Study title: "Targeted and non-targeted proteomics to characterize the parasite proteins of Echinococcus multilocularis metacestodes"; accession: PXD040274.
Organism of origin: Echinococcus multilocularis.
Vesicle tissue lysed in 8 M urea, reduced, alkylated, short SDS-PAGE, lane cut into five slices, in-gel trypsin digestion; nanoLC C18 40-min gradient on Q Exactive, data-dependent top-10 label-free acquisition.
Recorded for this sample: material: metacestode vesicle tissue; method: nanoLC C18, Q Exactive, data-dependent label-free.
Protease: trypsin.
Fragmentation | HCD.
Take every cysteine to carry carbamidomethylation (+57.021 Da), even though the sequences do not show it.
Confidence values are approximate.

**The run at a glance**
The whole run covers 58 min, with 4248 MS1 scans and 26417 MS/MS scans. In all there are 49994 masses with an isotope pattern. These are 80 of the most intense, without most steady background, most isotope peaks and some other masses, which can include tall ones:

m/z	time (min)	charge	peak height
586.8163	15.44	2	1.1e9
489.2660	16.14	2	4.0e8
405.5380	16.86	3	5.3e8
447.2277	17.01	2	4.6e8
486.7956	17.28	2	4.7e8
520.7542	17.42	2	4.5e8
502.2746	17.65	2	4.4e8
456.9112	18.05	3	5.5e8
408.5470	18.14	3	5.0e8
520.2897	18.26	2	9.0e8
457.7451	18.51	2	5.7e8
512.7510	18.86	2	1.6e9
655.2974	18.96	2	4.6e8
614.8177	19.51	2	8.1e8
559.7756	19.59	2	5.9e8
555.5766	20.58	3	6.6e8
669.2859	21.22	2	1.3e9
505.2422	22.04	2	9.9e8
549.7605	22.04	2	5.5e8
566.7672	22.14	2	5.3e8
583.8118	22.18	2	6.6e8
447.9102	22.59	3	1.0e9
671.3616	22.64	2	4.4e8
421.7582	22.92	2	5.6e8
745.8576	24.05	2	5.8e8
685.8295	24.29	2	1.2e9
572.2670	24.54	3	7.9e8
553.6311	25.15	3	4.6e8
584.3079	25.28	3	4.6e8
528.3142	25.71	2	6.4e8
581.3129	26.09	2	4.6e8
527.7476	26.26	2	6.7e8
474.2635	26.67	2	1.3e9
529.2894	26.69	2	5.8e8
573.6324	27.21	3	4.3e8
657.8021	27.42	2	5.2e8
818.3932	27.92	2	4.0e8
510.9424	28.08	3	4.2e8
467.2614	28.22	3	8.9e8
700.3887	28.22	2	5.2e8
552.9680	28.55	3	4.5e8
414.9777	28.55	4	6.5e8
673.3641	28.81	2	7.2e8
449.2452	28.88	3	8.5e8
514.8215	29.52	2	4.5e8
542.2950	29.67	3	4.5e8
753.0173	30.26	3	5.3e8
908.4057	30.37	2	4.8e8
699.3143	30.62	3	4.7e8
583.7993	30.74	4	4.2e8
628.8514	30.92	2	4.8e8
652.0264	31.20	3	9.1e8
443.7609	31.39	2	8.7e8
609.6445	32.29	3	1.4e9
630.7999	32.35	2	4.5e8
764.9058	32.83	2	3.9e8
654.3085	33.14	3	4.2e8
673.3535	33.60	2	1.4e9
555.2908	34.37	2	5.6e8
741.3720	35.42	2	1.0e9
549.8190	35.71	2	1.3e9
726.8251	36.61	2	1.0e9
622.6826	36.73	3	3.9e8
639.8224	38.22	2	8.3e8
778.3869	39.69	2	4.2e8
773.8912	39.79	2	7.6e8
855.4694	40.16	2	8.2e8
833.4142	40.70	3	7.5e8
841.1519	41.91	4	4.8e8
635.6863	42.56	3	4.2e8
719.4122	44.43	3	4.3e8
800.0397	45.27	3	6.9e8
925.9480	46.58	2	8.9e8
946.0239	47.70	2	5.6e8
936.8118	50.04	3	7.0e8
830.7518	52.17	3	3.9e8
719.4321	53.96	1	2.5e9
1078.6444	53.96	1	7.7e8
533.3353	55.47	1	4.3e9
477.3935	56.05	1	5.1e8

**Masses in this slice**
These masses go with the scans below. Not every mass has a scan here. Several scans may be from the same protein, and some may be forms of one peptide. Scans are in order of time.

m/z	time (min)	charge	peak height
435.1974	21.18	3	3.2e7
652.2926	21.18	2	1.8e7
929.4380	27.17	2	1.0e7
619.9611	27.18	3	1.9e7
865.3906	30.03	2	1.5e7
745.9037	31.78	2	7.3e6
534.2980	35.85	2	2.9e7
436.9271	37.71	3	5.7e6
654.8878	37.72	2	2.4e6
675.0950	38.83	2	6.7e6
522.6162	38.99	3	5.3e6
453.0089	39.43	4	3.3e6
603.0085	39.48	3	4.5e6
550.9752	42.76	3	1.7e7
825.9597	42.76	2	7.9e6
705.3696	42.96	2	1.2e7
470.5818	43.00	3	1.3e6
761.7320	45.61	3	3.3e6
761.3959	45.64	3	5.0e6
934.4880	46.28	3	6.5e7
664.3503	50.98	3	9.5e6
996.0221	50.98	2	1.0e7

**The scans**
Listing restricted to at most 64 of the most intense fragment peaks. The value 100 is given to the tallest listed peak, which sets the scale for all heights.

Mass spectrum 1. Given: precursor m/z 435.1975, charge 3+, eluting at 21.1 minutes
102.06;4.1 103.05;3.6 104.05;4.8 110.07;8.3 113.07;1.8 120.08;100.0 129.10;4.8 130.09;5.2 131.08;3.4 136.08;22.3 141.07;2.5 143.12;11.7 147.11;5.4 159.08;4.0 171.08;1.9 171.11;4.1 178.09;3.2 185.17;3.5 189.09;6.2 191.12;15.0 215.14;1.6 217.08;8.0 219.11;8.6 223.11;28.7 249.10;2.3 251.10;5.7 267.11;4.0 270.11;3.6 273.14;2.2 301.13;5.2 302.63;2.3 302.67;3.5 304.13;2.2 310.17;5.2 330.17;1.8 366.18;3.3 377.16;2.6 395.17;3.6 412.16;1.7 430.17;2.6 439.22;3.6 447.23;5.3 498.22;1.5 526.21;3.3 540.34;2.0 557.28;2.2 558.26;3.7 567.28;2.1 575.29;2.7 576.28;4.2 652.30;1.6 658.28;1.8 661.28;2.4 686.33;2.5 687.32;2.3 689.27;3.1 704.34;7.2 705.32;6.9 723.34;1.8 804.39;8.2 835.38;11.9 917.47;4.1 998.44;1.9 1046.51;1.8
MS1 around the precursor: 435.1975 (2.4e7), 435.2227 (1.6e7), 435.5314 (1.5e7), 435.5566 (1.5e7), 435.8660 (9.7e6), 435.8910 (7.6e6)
Candidates, best first:
- FASYMEQHYK, 0.99
Source protein: Alpha-1,4 glucan phosphorylase (EmuJ_000501500, A0A068XZS0)
Peaks accounted for: 102.06 (Imm-E) | 104.05 (Imm-M) | 110.07 (Imm-H) | 120.08 (Imm-F) | 129.10 (y1-H2O) | 130.09 (y1-NH3) | 131.08 (internal-AS-CO) | 136.08 (Imm-Y) | 141.07 (internal-AS-H2O) | 147.11 (y1) | 159.08 (internal-AS) | 191.12 (a2) | 219.11 (b2) | 223.11 (internal-SY-CO) | 251.10 (internal-SY) | 273.14 (internal-HY-CO) | 301.13 (internal-HY) | 310.17 (y2) | 377.16 (internal-EQH-H2O) | 395.17 (internal-EQH) | 447.23 (y3) | 526.21 (internal-MEQH) | 557.28 (y4-H2O) | 558.26 (y4-NH3) | 575.29 (y4) | 686.33 (y5-H2O) | 704.34 (y5) | 835.38 (y6) | 998.44 (y7)
Further peaks fit a co-eluting peptide: VASEIVEHYEK, 3+, precursor 435.22. Ions: 171.11 (b2) | 439.22 (y3) | 705.32 (y5) | 804.39 (y6) | 917.47 (y7) | 1046.51 (y8)

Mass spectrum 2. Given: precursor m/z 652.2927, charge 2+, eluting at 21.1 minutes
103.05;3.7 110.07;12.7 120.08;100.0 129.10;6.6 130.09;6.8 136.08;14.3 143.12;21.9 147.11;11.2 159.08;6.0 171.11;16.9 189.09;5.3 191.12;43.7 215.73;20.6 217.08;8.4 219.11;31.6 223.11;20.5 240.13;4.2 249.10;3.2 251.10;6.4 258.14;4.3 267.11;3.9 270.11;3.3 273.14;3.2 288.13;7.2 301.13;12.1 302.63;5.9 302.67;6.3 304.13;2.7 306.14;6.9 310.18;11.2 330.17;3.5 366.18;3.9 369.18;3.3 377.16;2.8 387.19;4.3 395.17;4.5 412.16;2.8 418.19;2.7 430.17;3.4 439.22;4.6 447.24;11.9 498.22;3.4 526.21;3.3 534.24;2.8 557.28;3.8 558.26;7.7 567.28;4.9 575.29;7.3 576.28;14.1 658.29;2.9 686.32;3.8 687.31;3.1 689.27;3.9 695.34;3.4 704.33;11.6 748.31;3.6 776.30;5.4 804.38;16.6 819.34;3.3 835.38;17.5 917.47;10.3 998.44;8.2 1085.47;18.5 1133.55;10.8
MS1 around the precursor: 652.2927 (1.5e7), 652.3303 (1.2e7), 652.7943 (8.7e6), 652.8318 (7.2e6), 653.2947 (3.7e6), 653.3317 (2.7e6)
The same neutral mass as scan 1, at another charge and at about the same time. Recurring here: that scan's b2, y1, y2, y3, y4, y5, y6 and y7.
Candidates, best first:
- FASYMEQHYK, 0.99
Source protein: Alpha-1,4 glucan phosphorylase (EmuJ_000501500, A0A068XZS0)
Peaks accounted for: 110.07 (Imm-H) | 120.08 (Imm-F) | 129.10 (y1-H2O) | 130.09 (y1-NH3) | 136.08 (Imm-Y) | 147.11 (y1) | 159.08 (internal-AS) | 191.12 (a2) | 219.11 (b2) | 223.11 (internal-SY-CO) | 251.10 (internal-SY) | 273.14 (internal-HY-CO) | 288.13 (b3-H2O) | 301.13 (internal-HY) | 306.14 (b3) | 310.18 (y2) | 377.16 (internal-EQH-H2O) | 395.17 (internal-EQH) | 418.19 (y6²⁺) | 447.24 (y3) | 526.21 (internal-MEQH) | 534.24 (y8-H2O²⁺) | 557.28 (y4-H2O) | 575.29 (y4) | 686.32 (y5-H2O) | 687.31 (y5-NH3) | 704.33 (y5) | 835.38 (y6) | 998.44 (y7) | 1085.47 (y8)
Further peaks fit a co-eluting peptide: VASEIVEHYEK, 2+, precursor 652.33. Ions: 171.11 (b2) | 258.14 (b3) | 387.19 (b4) | 439.22 (y3) | 576.28 (y4) | 804.38 (y6) | 917.47 (y7) | 1133.55 (y9)

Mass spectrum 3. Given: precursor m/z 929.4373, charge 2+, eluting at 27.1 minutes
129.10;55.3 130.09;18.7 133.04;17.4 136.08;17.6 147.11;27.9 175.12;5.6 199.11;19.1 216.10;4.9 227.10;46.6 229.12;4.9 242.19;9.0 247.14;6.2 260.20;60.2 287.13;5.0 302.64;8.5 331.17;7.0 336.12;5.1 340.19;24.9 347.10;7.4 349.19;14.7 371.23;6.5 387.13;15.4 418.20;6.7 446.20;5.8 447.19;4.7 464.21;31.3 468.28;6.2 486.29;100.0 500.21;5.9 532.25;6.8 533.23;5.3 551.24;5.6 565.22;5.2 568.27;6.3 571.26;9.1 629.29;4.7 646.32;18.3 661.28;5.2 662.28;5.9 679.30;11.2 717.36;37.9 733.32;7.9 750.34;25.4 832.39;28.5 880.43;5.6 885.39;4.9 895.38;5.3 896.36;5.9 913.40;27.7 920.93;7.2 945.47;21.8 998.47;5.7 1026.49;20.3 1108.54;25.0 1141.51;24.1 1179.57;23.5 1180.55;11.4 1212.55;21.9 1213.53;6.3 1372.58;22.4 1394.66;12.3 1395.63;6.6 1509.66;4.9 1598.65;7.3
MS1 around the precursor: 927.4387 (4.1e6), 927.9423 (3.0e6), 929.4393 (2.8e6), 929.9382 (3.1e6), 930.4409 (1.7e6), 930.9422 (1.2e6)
Candidates, best first:
- KGYDSQAYIDACPELK, 0.99
Source protein: Alpha-1,4 glucan phosphorylase (EmuJ_000501500, A0A068XZS0)
Peaks accounted for: 129.10 (y1-H2O) | 130.09 (y1-NH3) | 133.04 (Imm-C(cam)) | 136.08 (Imm-Y) | 147.11 (y1) | 199.11 (internal-PE-CO) | 216.10 (internal-SQ) | 227.10 (internal-PE) | 229.12 (internal-ID) | 242.19 (y2-H2O) | 260.20 (y2) | 287.13 (internal-SQA) | 331.17 (b3-H2O) | 336.12 (internal-GYD) | 340.19 (internal-PEL) | 347.10 (internal-DAC) | 349.19 (b3) | 371.23 (y3-H2O) | 387.13 (internal-CPE) | 446.20 (b4-H2O) | 447.19 (b4-NH3) | 464.21 (b4) | 468.28 (y4-H2O) | 486.29 (y4) | 551.24 (b5) | 571.26 (b10²⁺) | 629.29 (y5-NH3) | 646.32 (y5) | 662.28 (b6-NH3) | 679.30 (b6) | 717.36 (y6) | 733.32 (b7-NH3) | 750.34 (b7) | 832.39 (y7) | 913.40 (b8) | 945.47 (y8) | 1026.49 (b9) | 1108.54 (y9) | 1141.51 (b10) | 1179.57 (y10) | 1212.55 (b11) | 1372.58 (b12) | 1394.66 (y12)

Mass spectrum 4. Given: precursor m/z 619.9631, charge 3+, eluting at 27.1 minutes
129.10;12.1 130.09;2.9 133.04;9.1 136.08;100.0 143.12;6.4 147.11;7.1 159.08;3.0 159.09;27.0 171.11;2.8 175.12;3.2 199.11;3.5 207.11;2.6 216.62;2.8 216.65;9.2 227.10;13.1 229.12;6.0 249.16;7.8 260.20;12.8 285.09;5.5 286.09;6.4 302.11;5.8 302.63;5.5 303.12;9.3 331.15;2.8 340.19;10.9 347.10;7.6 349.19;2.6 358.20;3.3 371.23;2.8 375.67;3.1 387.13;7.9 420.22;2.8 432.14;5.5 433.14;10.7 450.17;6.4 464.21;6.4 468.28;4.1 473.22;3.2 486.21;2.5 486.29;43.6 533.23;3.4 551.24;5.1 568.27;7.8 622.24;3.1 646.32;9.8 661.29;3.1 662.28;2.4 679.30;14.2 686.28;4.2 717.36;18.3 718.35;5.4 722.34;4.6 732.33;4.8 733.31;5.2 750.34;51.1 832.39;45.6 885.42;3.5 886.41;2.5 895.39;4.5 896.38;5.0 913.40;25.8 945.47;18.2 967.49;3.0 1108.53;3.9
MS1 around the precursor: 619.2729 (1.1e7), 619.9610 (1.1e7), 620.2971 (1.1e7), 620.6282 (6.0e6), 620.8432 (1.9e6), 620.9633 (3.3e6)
Same neutral mass as scan 3, at another charge and at about the same time. The peaks in common include that scan's y1, y2, y4, y5, y6, y7, y8 and y9.
Candidates, best first:
- KGYDSQAYIDACPELK, 0.99
Source protein: Alpha-1,4 glucan phosphorylase (EmuJ_000501500, A0A068XZS0)
Peaks accounted for: 129.10 (y1-H2O) | 130.09 (y1-NH3) | 133.04 (Imm-C(cam)) | 136.08 (Imm-Y) | 147.11 (y1) | 199.11 (internal-PE-CO) | 227.10 (internal-PE) | 229.12 (internal-ID) | 260.20 (y2) | 331.15 (b6-H2O²⁺) | 347.10 (internal-DAC) | 349.19 (b3) | 371.23 (y3-H2O) | 375.67 (b7²⁺) | 387.13 (internal-CPE) | 464.21 (b4) | 468.28 (y4-H2O) | 486.29 (y4) | 533.23 (b5-H2O) | 551.24 (b5) | 646.32 (y5) | 661.29 (b6-H2O) | 662.28 (b6-NH3) | 679.30 (b6) | 717.36 (y6) | 722.34 (a7) | 732.33 (b7-H2O) | 733.31 (b7-NH3) | 750.34 (b7) | 832.39 (y7) | 895.39 (b8-H2O) | 896.38 (b8-NH3) | 913.40 (b8) | 945.47 (y8) | 1108.53 (y9)

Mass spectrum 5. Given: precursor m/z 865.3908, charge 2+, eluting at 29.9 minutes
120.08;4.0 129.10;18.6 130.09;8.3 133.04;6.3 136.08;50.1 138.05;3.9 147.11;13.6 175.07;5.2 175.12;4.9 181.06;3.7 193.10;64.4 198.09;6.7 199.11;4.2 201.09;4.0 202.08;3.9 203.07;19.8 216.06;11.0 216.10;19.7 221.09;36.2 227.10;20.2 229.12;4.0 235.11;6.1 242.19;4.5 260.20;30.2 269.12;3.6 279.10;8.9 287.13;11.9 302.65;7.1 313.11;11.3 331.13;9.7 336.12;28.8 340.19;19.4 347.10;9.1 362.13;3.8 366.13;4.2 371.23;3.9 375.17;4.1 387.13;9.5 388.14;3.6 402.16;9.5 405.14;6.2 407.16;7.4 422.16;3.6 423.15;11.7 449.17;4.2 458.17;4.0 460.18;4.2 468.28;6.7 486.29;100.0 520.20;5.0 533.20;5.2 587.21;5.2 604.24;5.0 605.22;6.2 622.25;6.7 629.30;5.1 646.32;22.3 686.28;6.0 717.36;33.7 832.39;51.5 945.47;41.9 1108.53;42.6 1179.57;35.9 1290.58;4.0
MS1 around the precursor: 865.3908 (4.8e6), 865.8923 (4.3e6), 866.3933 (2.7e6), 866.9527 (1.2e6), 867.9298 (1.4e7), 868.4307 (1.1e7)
Relative to scan 3, the neutral mass is about 128.09 Da lighter. The peaks in common include that scan's y2, y4, y5, y6, y7, y8, y9 and y10. Shifted by that mass: scan 3's b3 to 221.09 (b2 here), b4 to 336.12 (b3 here), b5 to 423.15 (b4 here), b7 to 622.25 (b6 here).
Candidates, best first:
- GYDSQAYIDACPELK, 0.99
Source protein: Alpha-1,4 glucan phosphorylase (EmuJ_000501500, A0A068XZS0)
Peaks accounted for: 129.10 (y1-H2O) | 130.09 (y1-NH3) | 133.04 (Imm-C(cam)) | 136.08 (Imm-Y) | 147.11 (y1) | 175.07 (internal-DS-CO) | 193.10 (a2) | 198.09 (internal-SQ-H2O) | 199.11 (internal-PE-CO) | 203.07 (internal-DS) | 216.10 (internal-SQ) | 221.09 (b2) | 227.10 (internal-PE) | 229.12 (internal-ID) | 235.11 (internal-AY) | 242.19 (y2-H2O) | 260.20 (y2) | 269.12 (internal-SQA-H2O) | 279.10 (internal-YD) | 287.13 (internal-SQA) | 313.11 (internal-DSQ-H2O) | 331.13 (internal-DSQ) | 336.12 (b3) | 340.19 (internal-PEL) | 347.10 (internal-DAC) | 371.23 (y3-H2O) | 387.13 (internal-CPE) | 402.16 (internal-DSQA) | 405.14 (b4-H2O) | 423.15 (b4) | 458.17 (internal-ACPE) | 460.18 (internal-IDAC) | 468.28 (y4-H2O) | 486.29 (y4) | 533.20 (b5-H2O) | 604.24 (b6-H2O) | 605.22 (b6-NH3) | 622.25 (b6) | 629.30 (y5-NH3) | 646.32 (y5) | 717.36 (y6) | 832.39 (y7) | 945.47 (y8) | 1108.53 (y9) | 1179.57 (y10)

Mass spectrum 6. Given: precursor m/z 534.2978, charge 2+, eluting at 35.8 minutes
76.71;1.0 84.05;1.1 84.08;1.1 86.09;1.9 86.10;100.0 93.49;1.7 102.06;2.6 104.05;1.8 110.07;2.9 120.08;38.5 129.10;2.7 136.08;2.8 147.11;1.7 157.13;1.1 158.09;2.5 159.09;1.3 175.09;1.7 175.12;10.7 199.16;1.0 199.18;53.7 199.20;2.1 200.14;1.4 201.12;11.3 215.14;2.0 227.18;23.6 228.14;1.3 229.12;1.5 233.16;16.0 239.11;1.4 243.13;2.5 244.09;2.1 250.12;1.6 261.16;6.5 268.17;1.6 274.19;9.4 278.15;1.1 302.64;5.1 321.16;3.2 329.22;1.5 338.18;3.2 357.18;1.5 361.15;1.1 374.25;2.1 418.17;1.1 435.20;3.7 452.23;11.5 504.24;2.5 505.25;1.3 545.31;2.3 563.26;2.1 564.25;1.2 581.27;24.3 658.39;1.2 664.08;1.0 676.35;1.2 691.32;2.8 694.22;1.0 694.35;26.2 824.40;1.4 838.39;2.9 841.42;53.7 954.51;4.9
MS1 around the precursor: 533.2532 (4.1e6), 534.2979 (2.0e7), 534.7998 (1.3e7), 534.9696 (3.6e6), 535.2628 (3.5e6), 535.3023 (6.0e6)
Candidates, best first:
- LLFLENYR, 0.99
Source protein: Alpha-1,4 glucan phosphorylase (EmuJ_000501500, A0A068XZS0)
Peaks accounted for: 84.05 (Imm-E-H2O) | 86.10 (Imm-L/I) | 102.06 (Imm-E) | 120.08 (Imm-F) | 136.08 (Imm-Y) | 158.09 (y1-NH3) | 175.12 (y1) | 199.18 (a2) | 215.14 (internal-LE-CO) | 227.18 (b2) | 233.16 (internal-LF-CO) | 243.13 (internal-LE) | 244.09 (internal-EN) | 261.16 (internal-LF) | 321.16 (y2-NH3) | 338.18 (y2) | 357.18 (internal-LEN) | 374.25 (b3) | 435.20 (y3-NH3) | 452.23 (y3) | 504.24 (internal-FLEN) | 563.26 (y4-H2O) | 564.25 (y4-NH3) | 581.27 (y4) | 694.35 (y5) | 824.40 (y6-NH3) | 841.42 (y6) | 954.51 (y7)

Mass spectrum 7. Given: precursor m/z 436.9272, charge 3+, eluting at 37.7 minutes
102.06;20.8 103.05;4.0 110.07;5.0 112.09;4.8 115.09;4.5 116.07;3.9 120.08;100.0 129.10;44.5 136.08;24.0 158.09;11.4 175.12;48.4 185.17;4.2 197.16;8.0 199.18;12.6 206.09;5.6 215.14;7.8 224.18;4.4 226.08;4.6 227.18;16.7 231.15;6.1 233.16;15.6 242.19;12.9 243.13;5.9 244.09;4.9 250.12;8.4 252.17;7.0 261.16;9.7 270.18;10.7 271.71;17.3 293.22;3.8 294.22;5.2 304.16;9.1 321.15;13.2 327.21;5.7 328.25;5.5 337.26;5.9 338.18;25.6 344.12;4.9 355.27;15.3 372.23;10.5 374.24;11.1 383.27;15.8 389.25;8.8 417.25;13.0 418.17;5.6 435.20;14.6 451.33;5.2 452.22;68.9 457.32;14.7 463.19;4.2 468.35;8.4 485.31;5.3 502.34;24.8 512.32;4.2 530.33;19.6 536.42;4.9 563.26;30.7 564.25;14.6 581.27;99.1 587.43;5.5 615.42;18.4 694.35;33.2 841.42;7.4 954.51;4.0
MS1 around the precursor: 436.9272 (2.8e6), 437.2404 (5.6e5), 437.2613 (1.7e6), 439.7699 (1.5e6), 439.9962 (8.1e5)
Relative to scan 6, the neutral mass is about 241.18 Da heavier. Recurring here: scan 6's y1, y2, y3, y4, y5, y6 and y7. Moved by the same mass: scan 6's b2 to 468.35 (b4 here), b3 to 615.42 (b5 here).
Candidates, best first:
- LKLLFLENYR, 0.95
Source protein: Alpha-1,4 glucan phosphorylase (EmuJ_000501500, A0A068XZS0)
Peaks accounted for: 102.06 (Imm-E) | 112.09 (Imm-R-NH3) | 120.08 (Imm-F) | 136.08 (Imm-Y) | 158.09 (y1-NH3) | 175.12 (y1) | 199.18 (internal-LL-CO) | 215.14 (internal-LE-CO) | 224.18 (b2-H2O) | 226.08 (internal-EN-H2O) | 227.18 (internal-LL) | 233.16 (internal-LF-CO) | 242.19 (b2) | 243.13 (internal-LE) | 244.09 (internal-EN) | 261.16 (internal-LF) | 321.15 (y2-NH3) | 337.26 (b3-H2O) | 338.18 (y2) | 355.27 (b3) | 374.24 (internal-LLF) | 435.20 (y3-NH3) | 451.33 (b4-NH3) | 452.22 (y3) | 468.35 (b4) | 502.34 (internal-KLLF) | 563.26 (y4-H2O) | 581.27 (y4) | 587.43 (a5) | 615.42 (b5) | 694.35 (y5) | 841.42 (y6) | 954.51 (y7)

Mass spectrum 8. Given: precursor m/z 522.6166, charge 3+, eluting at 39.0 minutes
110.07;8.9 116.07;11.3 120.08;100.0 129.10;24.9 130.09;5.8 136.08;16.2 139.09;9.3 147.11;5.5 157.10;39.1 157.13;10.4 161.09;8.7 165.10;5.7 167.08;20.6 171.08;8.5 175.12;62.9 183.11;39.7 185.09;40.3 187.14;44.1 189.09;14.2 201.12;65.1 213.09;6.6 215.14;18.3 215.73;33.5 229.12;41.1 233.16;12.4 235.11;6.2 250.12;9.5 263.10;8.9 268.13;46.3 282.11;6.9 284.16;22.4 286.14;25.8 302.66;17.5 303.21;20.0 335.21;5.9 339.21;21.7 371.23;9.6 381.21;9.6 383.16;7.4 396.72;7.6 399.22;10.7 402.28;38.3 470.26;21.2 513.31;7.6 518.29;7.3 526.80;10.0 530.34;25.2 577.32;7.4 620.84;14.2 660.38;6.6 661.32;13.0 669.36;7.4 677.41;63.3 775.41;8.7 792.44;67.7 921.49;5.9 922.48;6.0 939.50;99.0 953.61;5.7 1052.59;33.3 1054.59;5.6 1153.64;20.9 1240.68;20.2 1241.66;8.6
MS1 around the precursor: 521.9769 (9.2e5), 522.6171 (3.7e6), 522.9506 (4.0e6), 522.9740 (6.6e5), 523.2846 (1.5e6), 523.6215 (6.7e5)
Candidates, best first:
- IDPSTLFDFQVKR, 0.99
Source protein: Alpha-1,4 glucan phosphorylase (EmuJ_000501500, A0A068XZS0)
Peaks accounted for: 120.08 (Imm-F) | 157.10 (internal-PS-CO) | 161.09 (internal-ST-CO) | 167.08 (internal-PS-H2O) | 171.08 (internal-ST-H2O) | 175.12 (y1) | 185.09 (internal-PS) | 187.14 (internal-TL-CO) | 189.09 (internal-ST) | 201.12 (a2) | 213.09 (internal-DP) | 215.14 (internal-TL) | 229.12 (b2) | 235.11 (internal-FD-CO) | 263.10 (internal-FD) | 268.13 (internal-PST-H2O) | 286.14 (internal-PST) | 303.21 (y2) | 339.21 (y5²⁺) | 396.72 (y6²⁺) | 399.22 (internal-PSTL) | 402.28 (y3) | 470.26 (y7²⁺) | 513.31 (y4-NH3) | 526.80 (y8²⁺) | 530.34 (y4) | 577.32 (y9²⁺) | 620.84 (y10²⁺) | 660.38 (y5-NH3) | 661.32 (internal-PSTLFD) | 669.36 (y11²⁺) | 677.41 (y5) | 775.41 (y6-NH3) | 792.44 (y6) | 921.49 (y7-H2O) | 922.48 (y7-NH3) | 939.50 (y7) | 1052.59 (y8) | 1153.64 (y9) | 1240.68 (y10)

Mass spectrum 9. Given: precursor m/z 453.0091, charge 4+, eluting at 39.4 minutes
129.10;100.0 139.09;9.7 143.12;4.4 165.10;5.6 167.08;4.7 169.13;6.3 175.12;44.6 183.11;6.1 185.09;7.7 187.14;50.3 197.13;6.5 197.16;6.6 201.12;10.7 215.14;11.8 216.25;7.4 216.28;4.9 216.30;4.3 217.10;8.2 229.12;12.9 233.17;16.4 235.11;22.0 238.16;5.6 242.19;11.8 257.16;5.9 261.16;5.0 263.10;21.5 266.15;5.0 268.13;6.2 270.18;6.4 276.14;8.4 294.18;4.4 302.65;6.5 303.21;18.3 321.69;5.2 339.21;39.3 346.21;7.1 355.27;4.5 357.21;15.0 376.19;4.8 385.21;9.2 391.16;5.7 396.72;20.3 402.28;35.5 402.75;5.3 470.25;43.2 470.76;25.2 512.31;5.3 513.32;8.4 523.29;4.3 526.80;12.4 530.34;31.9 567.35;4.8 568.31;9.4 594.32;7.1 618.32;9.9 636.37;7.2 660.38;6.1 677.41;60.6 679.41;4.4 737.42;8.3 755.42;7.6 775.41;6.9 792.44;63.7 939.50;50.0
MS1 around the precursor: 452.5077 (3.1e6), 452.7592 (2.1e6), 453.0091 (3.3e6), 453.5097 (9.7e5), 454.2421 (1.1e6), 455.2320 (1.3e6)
Candidates, best first:
- IKIDPSTLFDFQVKR at M+2, 0.99
Source protein: Alpha-1,4 glucan phosphorylase (EmuJ_000501500, A0A068XZS0)
Peaks accounted for: 167.08 (internal-PS-H2O) | 169.13 (b3-H2O²⁺) | 175.12 (y1) | 185.09 (internal-PS) | 187.14 (internal-TL-CO) | 197.13 (internal-TL-H2O) | 201.12 (internal-ID-CO) | 215.14 (internal-TL) | 229.12 (internal-ID) | 233.17 (internal-LF-CO) | 235.11 (internal-FD-CO) | 242.19 (b2) | 257.16 (y4-NH3²⁺) | 261.16 (internal-LF) | 263.10 (internal-FD) | 276.14 (internal-FQ) | 303.21 (y2) | 339.21 (y5²⁺) | 355.27 (b3) | 357.21 (internal-KID) | 376.19 (internal-LFD) | 391.16 (internal-DFQ) | 396.72 (y6²⁺) | 402.28 (y3) | 513.32 (y4-NH3) | 526.80 (y8²⁺) | 530.34 (y4) | 567.35 (b5) | 568.31 (y9-H2O²⁺) | 636.37 (b6-H2O) | 660.38 (y5-NH3) | 677.41 (y5) | 737.42 (b7-H2O) | 775.41 (y6-NH3) | 792.44 (y6) | 939.50 (y7)

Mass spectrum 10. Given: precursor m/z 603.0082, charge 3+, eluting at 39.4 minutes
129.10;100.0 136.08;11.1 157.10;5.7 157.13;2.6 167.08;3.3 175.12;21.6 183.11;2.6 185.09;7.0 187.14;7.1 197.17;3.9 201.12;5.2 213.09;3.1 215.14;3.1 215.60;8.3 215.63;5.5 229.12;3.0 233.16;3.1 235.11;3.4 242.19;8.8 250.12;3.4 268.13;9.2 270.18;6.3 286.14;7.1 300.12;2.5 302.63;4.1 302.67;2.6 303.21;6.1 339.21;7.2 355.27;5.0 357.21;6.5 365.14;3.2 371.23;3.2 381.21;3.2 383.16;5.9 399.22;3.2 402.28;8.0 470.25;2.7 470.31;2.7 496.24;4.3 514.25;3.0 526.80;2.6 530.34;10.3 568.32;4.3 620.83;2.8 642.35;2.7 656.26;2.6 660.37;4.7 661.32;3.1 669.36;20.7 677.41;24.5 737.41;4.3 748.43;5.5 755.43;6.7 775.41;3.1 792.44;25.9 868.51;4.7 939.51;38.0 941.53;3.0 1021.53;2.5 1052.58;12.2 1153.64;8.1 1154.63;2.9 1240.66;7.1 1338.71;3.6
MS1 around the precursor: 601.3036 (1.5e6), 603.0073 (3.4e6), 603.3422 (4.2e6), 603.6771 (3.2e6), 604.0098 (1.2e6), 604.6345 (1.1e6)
Compared with scan 8, the neutral mass is about 241.17 Da heavier. Recurring here: scan 8's y6, y7, y8, y8²⁺, y9, y10, y10²⁺ and y11²⁺.
Candidates, best first:
- IKIDPSTLFDFQVKR, 0.98
Source protein: Alpha-1,4 glucan phosphorylase (EmuJ_000501500, A0A068XZS0)
Peaks accounted for: 157.10 (internal-PS-CO) | 167.08 (internal-PS-H2O) | 175.12 (y1) | 185.09 (internal-PS) | 187.14 (internal-TL-CO) | 201.12 (internal-ID-CO) | 213.09 (internal-DP) | 215.14 (internal-TL) | 229.12 (internal-ID) | 242.19 (b2) | 268.13 (internal-PST-H2O) | 286.14 (internal-PST) | 300.12 (internal-DPS) | 303.21 (y2) | 339.21 (y5²⁺) | 355.27 (b3) | 357.21 (internal-KID) | 399.22 (internal-PSTL) | 402.28 (y3) | 526.80 (y8²⁺) | 530.34 (y4) | 568.32 (y9-H2O²⁺) | 620.83 (y10²⁺) | 661.32 (internal-PSTLFD) | 669.36 (y11²⁺) | 677.41 (y5) | 737.41 (b7-H2O) | 755.43 (b7) | 775.41 (y6-NH3) | 792.44 (y6) | 868.51 (b8) | 939.51 (y7) | 1052.58 (y8) | 1153.64 (y9) | 1240.66 (y10)

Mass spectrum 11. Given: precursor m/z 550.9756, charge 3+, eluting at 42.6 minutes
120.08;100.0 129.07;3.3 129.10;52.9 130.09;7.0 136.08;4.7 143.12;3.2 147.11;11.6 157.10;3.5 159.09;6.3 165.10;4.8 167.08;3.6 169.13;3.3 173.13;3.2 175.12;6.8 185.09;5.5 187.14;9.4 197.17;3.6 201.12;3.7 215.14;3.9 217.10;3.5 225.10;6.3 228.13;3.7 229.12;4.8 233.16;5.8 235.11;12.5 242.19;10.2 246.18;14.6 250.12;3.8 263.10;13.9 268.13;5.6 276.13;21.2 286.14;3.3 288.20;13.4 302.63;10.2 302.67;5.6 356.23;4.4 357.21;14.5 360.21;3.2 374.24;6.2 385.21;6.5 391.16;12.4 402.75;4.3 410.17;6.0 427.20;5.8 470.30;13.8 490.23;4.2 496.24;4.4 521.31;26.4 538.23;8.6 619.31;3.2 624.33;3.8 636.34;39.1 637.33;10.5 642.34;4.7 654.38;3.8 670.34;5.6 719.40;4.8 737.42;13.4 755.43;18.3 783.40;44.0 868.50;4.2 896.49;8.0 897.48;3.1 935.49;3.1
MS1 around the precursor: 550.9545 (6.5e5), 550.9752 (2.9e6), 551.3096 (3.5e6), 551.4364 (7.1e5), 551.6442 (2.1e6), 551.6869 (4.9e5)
Against scan 10, the neutral mass is about 156.10 Da lighter. Shared peaks include scan 10's b2, b7 and b8. Shifted by that mass: scan 10's y2 to 147.11 (y1 here), y3 to 246.18 (y2 here), y4 to 374.24 (y3 here), y5 to 521.31 (y4 here), y6 to 636.34 (y5 here).
Candidates, best first:
- IKIDPSTLFDFQVK, 0.99
Source protein: Alpha-1,4 glucan phosphorylase (EmuJ_000501500, A0A068XZS0)
Peaks accounted for: 120.08 (Imm-F) | 129.10 (y1-H2O) | 130.09 (y1-NH3) | 147.11 (y1) | 157.10 (internal-PS-CO) | 167.08 (internal-PS-H2O) | 169.13 (b3-H2O²⁺) | 185.09 (internal-PS) | 187.14 (internal-TL-CO) | 201.12 (internal-ID-CO) | 215.14 (internal-TL) | 228.13 (internal-QV) | 229.12 (internal-ID) | 235.11 (internal-FD-CO) | 242.19 (b2) | 246.18 (y2) | 263.10 (internal-FD) | 268.13 (internal-PST-H2O) | 276.13 (internal-FQ) | 286.14 (internal-PST) | 356.23 (y3-H2O) | 357.21 (y3-NH3) | 374.24 (y3) | 391.16 (internal-DFQ) | 410.17 (internal-FDF) | 470.30 (b4) | 490.23 (internal-DFQV) | 521.31 (y4) | 538.23 (internal-FDFQ) | 619.31 (y5-NH3) | 636.34 (y5) | 654.38 (b6) | 737.42 (b7-H2O) | 755.43 (b7) | 783.40 (y6) | 868.50 (b8) | 896.49 (y7)

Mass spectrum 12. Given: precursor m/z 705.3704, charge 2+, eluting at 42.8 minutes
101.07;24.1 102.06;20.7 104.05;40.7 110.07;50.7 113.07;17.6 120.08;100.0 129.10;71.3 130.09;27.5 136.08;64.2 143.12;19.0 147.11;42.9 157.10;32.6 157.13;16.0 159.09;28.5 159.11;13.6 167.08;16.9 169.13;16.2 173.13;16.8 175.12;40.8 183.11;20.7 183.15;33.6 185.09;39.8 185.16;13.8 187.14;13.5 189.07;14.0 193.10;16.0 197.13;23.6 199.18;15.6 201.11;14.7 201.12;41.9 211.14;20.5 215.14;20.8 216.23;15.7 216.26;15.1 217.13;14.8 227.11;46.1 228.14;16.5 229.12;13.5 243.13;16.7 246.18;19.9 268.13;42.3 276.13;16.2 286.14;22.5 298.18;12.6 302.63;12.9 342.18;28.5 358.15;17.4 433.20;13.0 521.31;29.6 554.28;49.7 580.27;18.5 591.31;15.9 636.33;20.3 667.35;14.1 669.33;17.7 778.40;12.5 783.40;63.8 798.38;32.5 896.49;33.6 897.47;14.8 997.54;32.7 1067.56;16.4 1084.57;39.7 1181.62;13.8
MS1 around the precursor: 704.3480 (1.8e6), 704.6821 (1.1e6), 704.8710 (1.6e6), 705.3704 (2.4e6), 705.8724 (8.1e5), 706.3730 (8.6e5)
Relative to scan 8, this peptide measures about 156.10 Da lighter. Recurring here: that scan's b2. Shifted by that mass: that scan's y2 to 147.11 (y1 here), y3 to 246.18 (y2 here), y5 to 521.31 (y4 here), y6 to 636.33 (y5 here), y7 to 783.40 (y6 here).
Candidates, best first:
- IDPSTLFDFQVK, 0.99
Source protein: Alpha-1,4 glucan phosphorylase (EmuJ_000501500, A0A068XZS0)
Peaks accounted for: 101.07 (Imm-Q) | 120.08 (Imm-F) | 129.10 (y1-H2O) | 130.09 (y1-NH3) | 147.11 (y1) | 201.12 (a2) | 229.12 (b2) | 246.18 (y2) | 268.13 (internal-PST-H2O) | 286.14 (internal-PST) | 298.18 (a3) | 521.31 (y4) | 591.31 (y10²⁺) | 636.33 (y5) | 783.40 (y6) | 896.49 (y7) | 997.54 (y8) | 1084.57 (y9) | 1181.62 (y10)

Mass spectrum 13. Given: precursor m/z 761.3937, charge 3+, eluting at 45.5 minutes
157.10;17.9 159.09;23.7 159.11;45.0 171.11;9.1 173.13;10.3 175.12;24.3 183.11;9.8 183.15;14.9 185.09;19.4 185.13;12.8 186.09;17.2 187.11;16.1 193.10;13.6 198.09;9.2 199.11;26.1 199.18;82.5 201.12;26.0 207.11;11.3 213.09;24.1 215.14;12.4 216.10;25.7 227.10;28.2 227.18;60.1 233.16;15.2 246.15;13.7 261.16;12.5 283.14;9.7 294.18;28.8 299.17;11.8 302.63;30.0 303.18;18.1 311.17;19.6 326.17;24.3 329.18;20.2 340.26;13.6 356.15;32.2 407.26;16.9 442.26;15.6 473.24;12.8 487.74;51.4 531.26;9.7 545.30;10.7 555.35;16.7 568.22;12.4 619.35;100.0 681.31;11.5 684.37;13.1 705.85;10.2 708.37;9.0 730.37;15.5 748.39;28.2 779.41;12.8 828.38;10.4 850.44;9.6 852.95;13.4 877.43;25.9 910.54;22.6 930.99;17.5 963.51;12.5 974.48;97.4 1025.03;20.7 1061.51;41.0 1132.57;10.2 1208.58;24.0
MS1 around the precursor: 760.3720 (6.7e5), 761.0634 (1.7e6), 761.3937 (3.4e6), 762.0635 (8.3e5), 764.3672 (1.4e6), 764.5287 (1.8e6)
Candidates, best first:
- LILSQIGQGYFSPEEPDLFK at M+1, 0.90
- LILSQIGQ[Deamidated]GYFSPEEPDLFK, 0.10
A deamidated peptide is hard to tell from a heavier isotope of the unmodified one.
Source protein: Alpha-1,4 glucan phosphorylase (EmuJ_000501500, A0A068XZS0)
Peaks accounted for, taking the likeliest candidate: 157.10 (internal-SP-CO) | 171.11 (internal-IG) | 173.13 (internal-LS-CO) | 183.11 (internal-LS-H2O) | 185.09 (internal-SP) | 186.09 (internal-GQ) | 198.09 (internal-SQ-H2O) | 199.11 (internal-PE-CO) | 199.18 (a2) | 201.12 (internal-LS) | 213.09 (internal-PD) | 216.10 (internal-SQ) | 227.10 (internal-PE) | 227.18 (b2) | 233.16 (internal-LF-CO) | 261.16 (internal-LF) | 294.18 (y2) | 299.17 (internal-QIG) | 311.17 (internal-LSQ-H2O) | 326.17 (internal-PDL) | 329.18 (internal-LSQ) | 340.26 (b3) | 356.15 (internal-PEE) | 407.26 (y3) | 442.26 (internal-ILSQ) | 473.24 (internal-PDLF) | 487.74 (y8²⁺) | 531.26 (y9²⁺) | 555.35 (b5) | 568.22 (internal-PEEPD) | 619.35 (y5) | 681.31 (internal-PEEPDL) | 730.37 (y6-H2O) | 748.39 (y6) | 877.43 (y7) | 910.54 (b9) | 974.48 (y8) | 1061.51 (y9) | 1208.58 (y10)

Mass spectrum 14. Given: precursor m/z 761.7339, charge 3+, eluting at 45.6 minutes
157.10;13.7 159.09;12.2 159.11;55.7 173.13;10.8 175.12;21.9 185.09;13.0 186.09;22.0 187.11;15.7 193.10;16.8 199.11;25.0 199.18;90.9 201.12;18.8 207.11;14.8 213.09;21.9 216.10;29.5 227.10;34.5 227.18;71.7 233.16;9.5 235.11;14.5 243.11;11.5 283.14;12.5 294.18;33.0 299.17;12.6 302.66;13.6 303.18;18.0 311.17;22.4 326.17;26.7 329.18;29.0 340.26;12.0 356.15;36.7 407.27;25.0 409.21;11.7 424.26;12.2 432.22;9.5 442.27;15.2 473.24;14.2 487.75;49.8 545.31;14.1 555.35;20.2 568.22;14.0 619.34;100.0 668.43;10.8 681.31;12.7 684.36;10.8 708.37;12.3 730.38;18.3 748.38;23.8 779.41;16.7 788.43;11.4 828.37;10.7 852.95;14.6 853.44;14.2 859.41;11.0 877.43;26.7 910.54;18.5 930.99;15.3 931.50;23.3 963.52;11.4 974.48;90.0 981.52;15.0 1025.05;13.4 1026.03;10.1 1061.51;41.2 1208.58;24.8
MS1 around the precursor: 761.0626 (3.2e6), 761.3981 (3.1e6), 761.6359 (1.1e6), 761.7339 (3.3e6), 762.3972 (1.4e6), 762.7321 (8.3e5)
Candidates, best first:
- LILSQIGQGYFSPEEPDLFK at M+2, 0.99
Source protein: Alpha-1,4 glucan phosphorylase (EmuJ_000501500, A0A068XZS0)
Peaks accounted for: 157.10 (internal-SP-CO) | 173.13 (internal-LS-CO) | 185.09 (internal-SP) | 186.09 (internal-GQ) | 199.11 (internal-PE-CO) | 199.18 (a2) | 201.12 (internal-LS) | 207.11 (internal-FS-CO) | 213.09 (internal-PD) | 216.10 (internal-SQ) | 227.10 (internal-PE) | 227.18 (b2) | 235.11 (internal-FS) | 243.11 (internal-GQG) | 294.18 (y2) | 299.17 (internal-QIG) | 311.17 (internal-LSQ-H2O) | 326.17 (internal-PDL) | 329.18 (internal-LSQ) | 340.26 (b3) | 356.15 (internal-PEE) | 407.27 (y3) | 442.27 (internal-ILSQ) | 473.24 (internal-PDLF) | 487.75 (y8²⁺) | 555.35 (b5) | 568.22 (internal-PEEPD) | 619.34 (y5) | 668.43 (b6) | 681.31 (internal-PEEPDL) | 730.38 (y6-H2O) | 748.38 (y6) | 859.41 (y7-H2O) | 877.43 (y7) | 910.54 (b9) | 974.48 (y8) | 1061.51 (y9) | 1208.58 (y10)

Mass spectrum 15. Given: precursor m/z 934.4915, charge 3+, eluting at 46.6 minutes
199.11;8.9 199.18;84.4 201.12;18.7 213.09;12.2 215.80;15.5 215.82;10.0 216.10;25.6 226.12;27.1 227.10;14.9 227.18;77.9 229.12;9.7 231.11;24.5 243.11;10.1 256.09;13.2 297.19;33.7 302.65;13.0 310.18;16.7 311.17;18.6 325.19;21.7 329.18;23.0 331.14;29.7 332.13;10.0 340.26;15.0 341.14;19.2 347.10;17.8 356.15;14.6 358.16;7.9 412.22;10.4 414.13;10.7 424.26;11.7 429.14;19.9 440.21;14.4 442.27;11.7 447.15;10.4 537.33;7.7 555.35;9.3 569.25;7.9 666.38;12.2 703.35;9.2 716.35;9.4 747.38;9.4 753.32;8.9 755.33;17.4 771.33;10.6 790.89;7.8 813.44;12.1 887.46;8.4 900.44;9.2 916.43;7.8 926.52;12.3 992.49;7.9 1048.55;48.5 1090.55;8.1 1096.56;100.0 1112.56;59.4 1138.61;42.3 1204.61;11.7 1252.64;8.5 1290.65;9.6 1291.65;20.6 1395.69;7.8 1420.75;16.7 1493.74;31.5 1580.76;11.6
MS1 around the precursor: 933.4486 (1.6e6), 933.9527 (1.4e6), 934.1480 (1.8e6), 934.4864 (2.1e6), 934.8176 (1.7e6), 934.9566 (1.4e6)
Candidates, best first:
- LILSQIGQGYFSPEEPDLFKDIYK at M+1, 0.90
Source protein: Alpha-1,4 glucan phosphorylase (EmuJ_000501500, A0A068XZS0)
Peaks accounted for: 199.18 (a2) | 227.18 (b2) | 243.11 (internal-GQG) | 310.18 (y2) | 311.17 (internal-LSQ-H2O) | 325.19 (y5-NH3²⁺) | 329.18 (internal-LSQ) | 340.26 (b3) | 442.27 (internal-ILSQ) | 537.33 (b5-H2O) | 555.35 (b5) | 666.38 (y5) | 716.35 (internal-PDLFKD) | 747.38 (y12²⁺) | 790.89 (y13²⁺) | 813.44 (y6) | 926.52 (y7) | 1138.61 (y9) | 1290.65 (b12-NH3) | 1291.65 (b12-NH3 13C) | 1493.74 (y12) | 1580.76 (y13)

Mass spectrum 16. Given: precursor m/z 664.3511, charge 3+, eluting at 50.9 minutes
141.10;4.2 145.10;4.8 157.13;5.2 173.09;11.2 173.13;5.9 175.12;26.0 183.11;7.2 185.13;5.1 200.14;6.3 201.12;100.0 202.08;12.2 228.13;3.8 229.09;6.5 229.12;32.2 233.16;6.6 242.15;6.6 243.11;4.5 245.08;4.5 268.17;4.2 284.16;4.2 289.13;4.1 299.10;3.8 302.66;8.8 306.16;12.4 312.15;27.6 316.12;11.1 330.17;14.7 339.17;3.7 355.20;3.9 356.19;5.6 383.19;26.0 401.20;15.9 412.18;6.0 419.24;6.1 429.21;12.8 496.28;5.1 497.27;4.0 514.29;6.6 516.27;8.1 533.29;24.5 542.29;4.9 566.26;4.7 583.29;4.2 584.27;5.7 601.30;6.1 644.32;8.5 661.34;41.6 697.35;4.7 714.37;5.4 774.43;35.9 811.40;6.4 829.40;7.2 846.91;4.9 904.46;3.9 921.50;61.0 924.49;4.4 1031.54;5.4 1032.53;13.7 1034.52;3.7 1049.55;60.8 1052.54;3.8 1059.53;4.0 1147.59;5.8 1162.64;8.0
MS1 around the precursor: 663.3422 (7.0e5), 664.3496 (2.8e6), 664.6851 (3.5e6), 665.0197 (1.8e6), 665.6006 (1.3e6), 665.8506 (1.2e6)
Candidates, best first:
- DLTALSNNIQFLQNLMR, 0.99
Source protein: Alpha-1,4 glucan phosphorylase (EmuJ_000501500, A0A068XZS0)
Peaks accounted for: 145.10 (internal-TA-CO) | 157.13 (internal-AL-CO) | 173.09 (internal-TA) | 175.12 (y1) | 185.13 (internal-AL) | 200.14 (internal-NI-CO) | 201.12 (a2) | 202.08 (internal-SN) | 228.13 (internal-NI) | 229.09 (internal-NN) | 229.12 (b2) | 242.15 (internal-IQ) | 243.11 (internal-QN) | 289.13 (y2-NH3) | 306.16 (y2) | 312.15 (b3-H2O) | 316.12 (internal-SNN) | 330.17 (b3) | 356.19 (internal-NIQ) | 383.19 (b4-H2O) | 401.20 (b4) | 419.24 (y3) | 429.21 (internal-LSNN) | 496.28 (b5-H2O) | 514.29 (b5) | 533.29 (y4) | 644.32 (y5-NH3) | 661.34 (y5) | 697.35 (b7-H2O) | 774.43 (y6) | 811.40 (b8-H2O) | 829.40 (b8) | 921.50 (y7) | 1032.53 (y8-NH3) | 1049.55 (y8) | 1052.54 (b10-H2O) | 1162.64 (y9)

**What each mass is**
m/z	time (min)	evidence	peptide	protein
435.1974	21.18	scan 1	FASYMEQHYK	Alpha-1,4 glucan phosphorylase (A0A068XZS0)
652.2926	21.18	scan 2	FASYMEQHYK	Alpha-1,4 glucan phosphorylase (A0A068XZS0)
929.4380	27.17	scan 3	KGYDSQAYIDACPELK	Alpha-1,4 glucan phosphorylase (A0A068XZS0)
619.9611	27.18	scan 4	KGYDSQAYIDACPELK	Alpha-1,4 glucan phosphorylase (A0A068XZS0)
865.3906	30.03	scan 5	GYDSQAYIDACPELK	Alpha-1,4 glucan phosphorylase (A0A068XZS0)
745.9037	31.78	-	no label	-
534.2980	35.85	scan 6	LLFLENYR	Alpha-1,4 glucan phosphorylase (A0A068XZS0)
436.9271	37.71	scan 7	LKLLFLENYR	Alpha-1,4 glucan phosphorylase (A0A068XZS0)
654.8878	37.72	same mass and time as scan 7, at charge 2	LKLLFLENYR	Alpha-1,4 glucan phosphorylase (A0A068XZS0)
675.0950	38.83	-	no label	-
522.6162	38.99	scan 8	IDPSTLFDFQVKR	Alpha-1,4 glucan phosphorylase (A0A068XZS0)
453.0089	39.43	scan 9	IKIDPSTLFDFQVKR at M+2	Alpha-1,4 glucan phosphorylase (A0A068XZS0)
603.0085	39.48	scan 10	IKIDPSTLFDFQVKR	Alpha-1,4 glucan phosphorylase (A0A068XZS0)
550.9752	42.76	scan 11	IKIDPSTLFDFQVK	Alpha-1,4 glucan phosphorylase (A0A068XZS0)
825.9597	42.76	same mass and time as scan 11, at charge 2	IKIDPSTLFDFQVK	Alpha-1,4 glucan phosphorylase (A0A068XZS0)
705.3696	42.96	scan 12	IDPSTLFDFQVK	Alpha-1,4 glucan phosphorylase (A0A068XZS0)
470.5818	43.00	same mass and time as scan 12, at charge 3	IDPSTLFDFQVK	Alpha-1,4 glucan phosphorylase (A0A068XZS0)
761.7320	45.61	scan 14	LILSQIGQGYFSPEEPDLFK at M+2	Alpha-1,4 glucan phosphorylase (A0A068XZS0)
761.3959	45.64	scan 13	LILSQIGQGYFSPEEPDLFK at M+1	Alpha-1,4 glucan phosphorylase (A0A068XZS0)
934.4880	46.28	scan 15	LILSQIGQGYFSPEEPDLFKDIYK at M+1	Alpha-1,4 glucan phosphorylase (A0A068XZS0)
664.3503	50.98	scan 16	DLTALSNNIQFLQNLMR	Alpha-1,4 glucan phosphorylase (A0A068XZS0)
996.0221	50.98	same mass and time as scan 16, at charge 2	DLTALSNNIQFLQNLMR	Alpha-1,4 glucan phosphorylase (A0A068XZS0)

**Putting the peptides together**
- Scans 1, 2, 3, 4, 5, 6, 7, 8, 9, 10, 11, 12, 13, 14, 15 and 16: 12 peptides of Alpha-1,4 glucan phosphorylase (EmuJ_000501500, A0A068XZS0). These scans cover residues 518-534, 543-567, 638-647 and 722-761 of its 848 residues.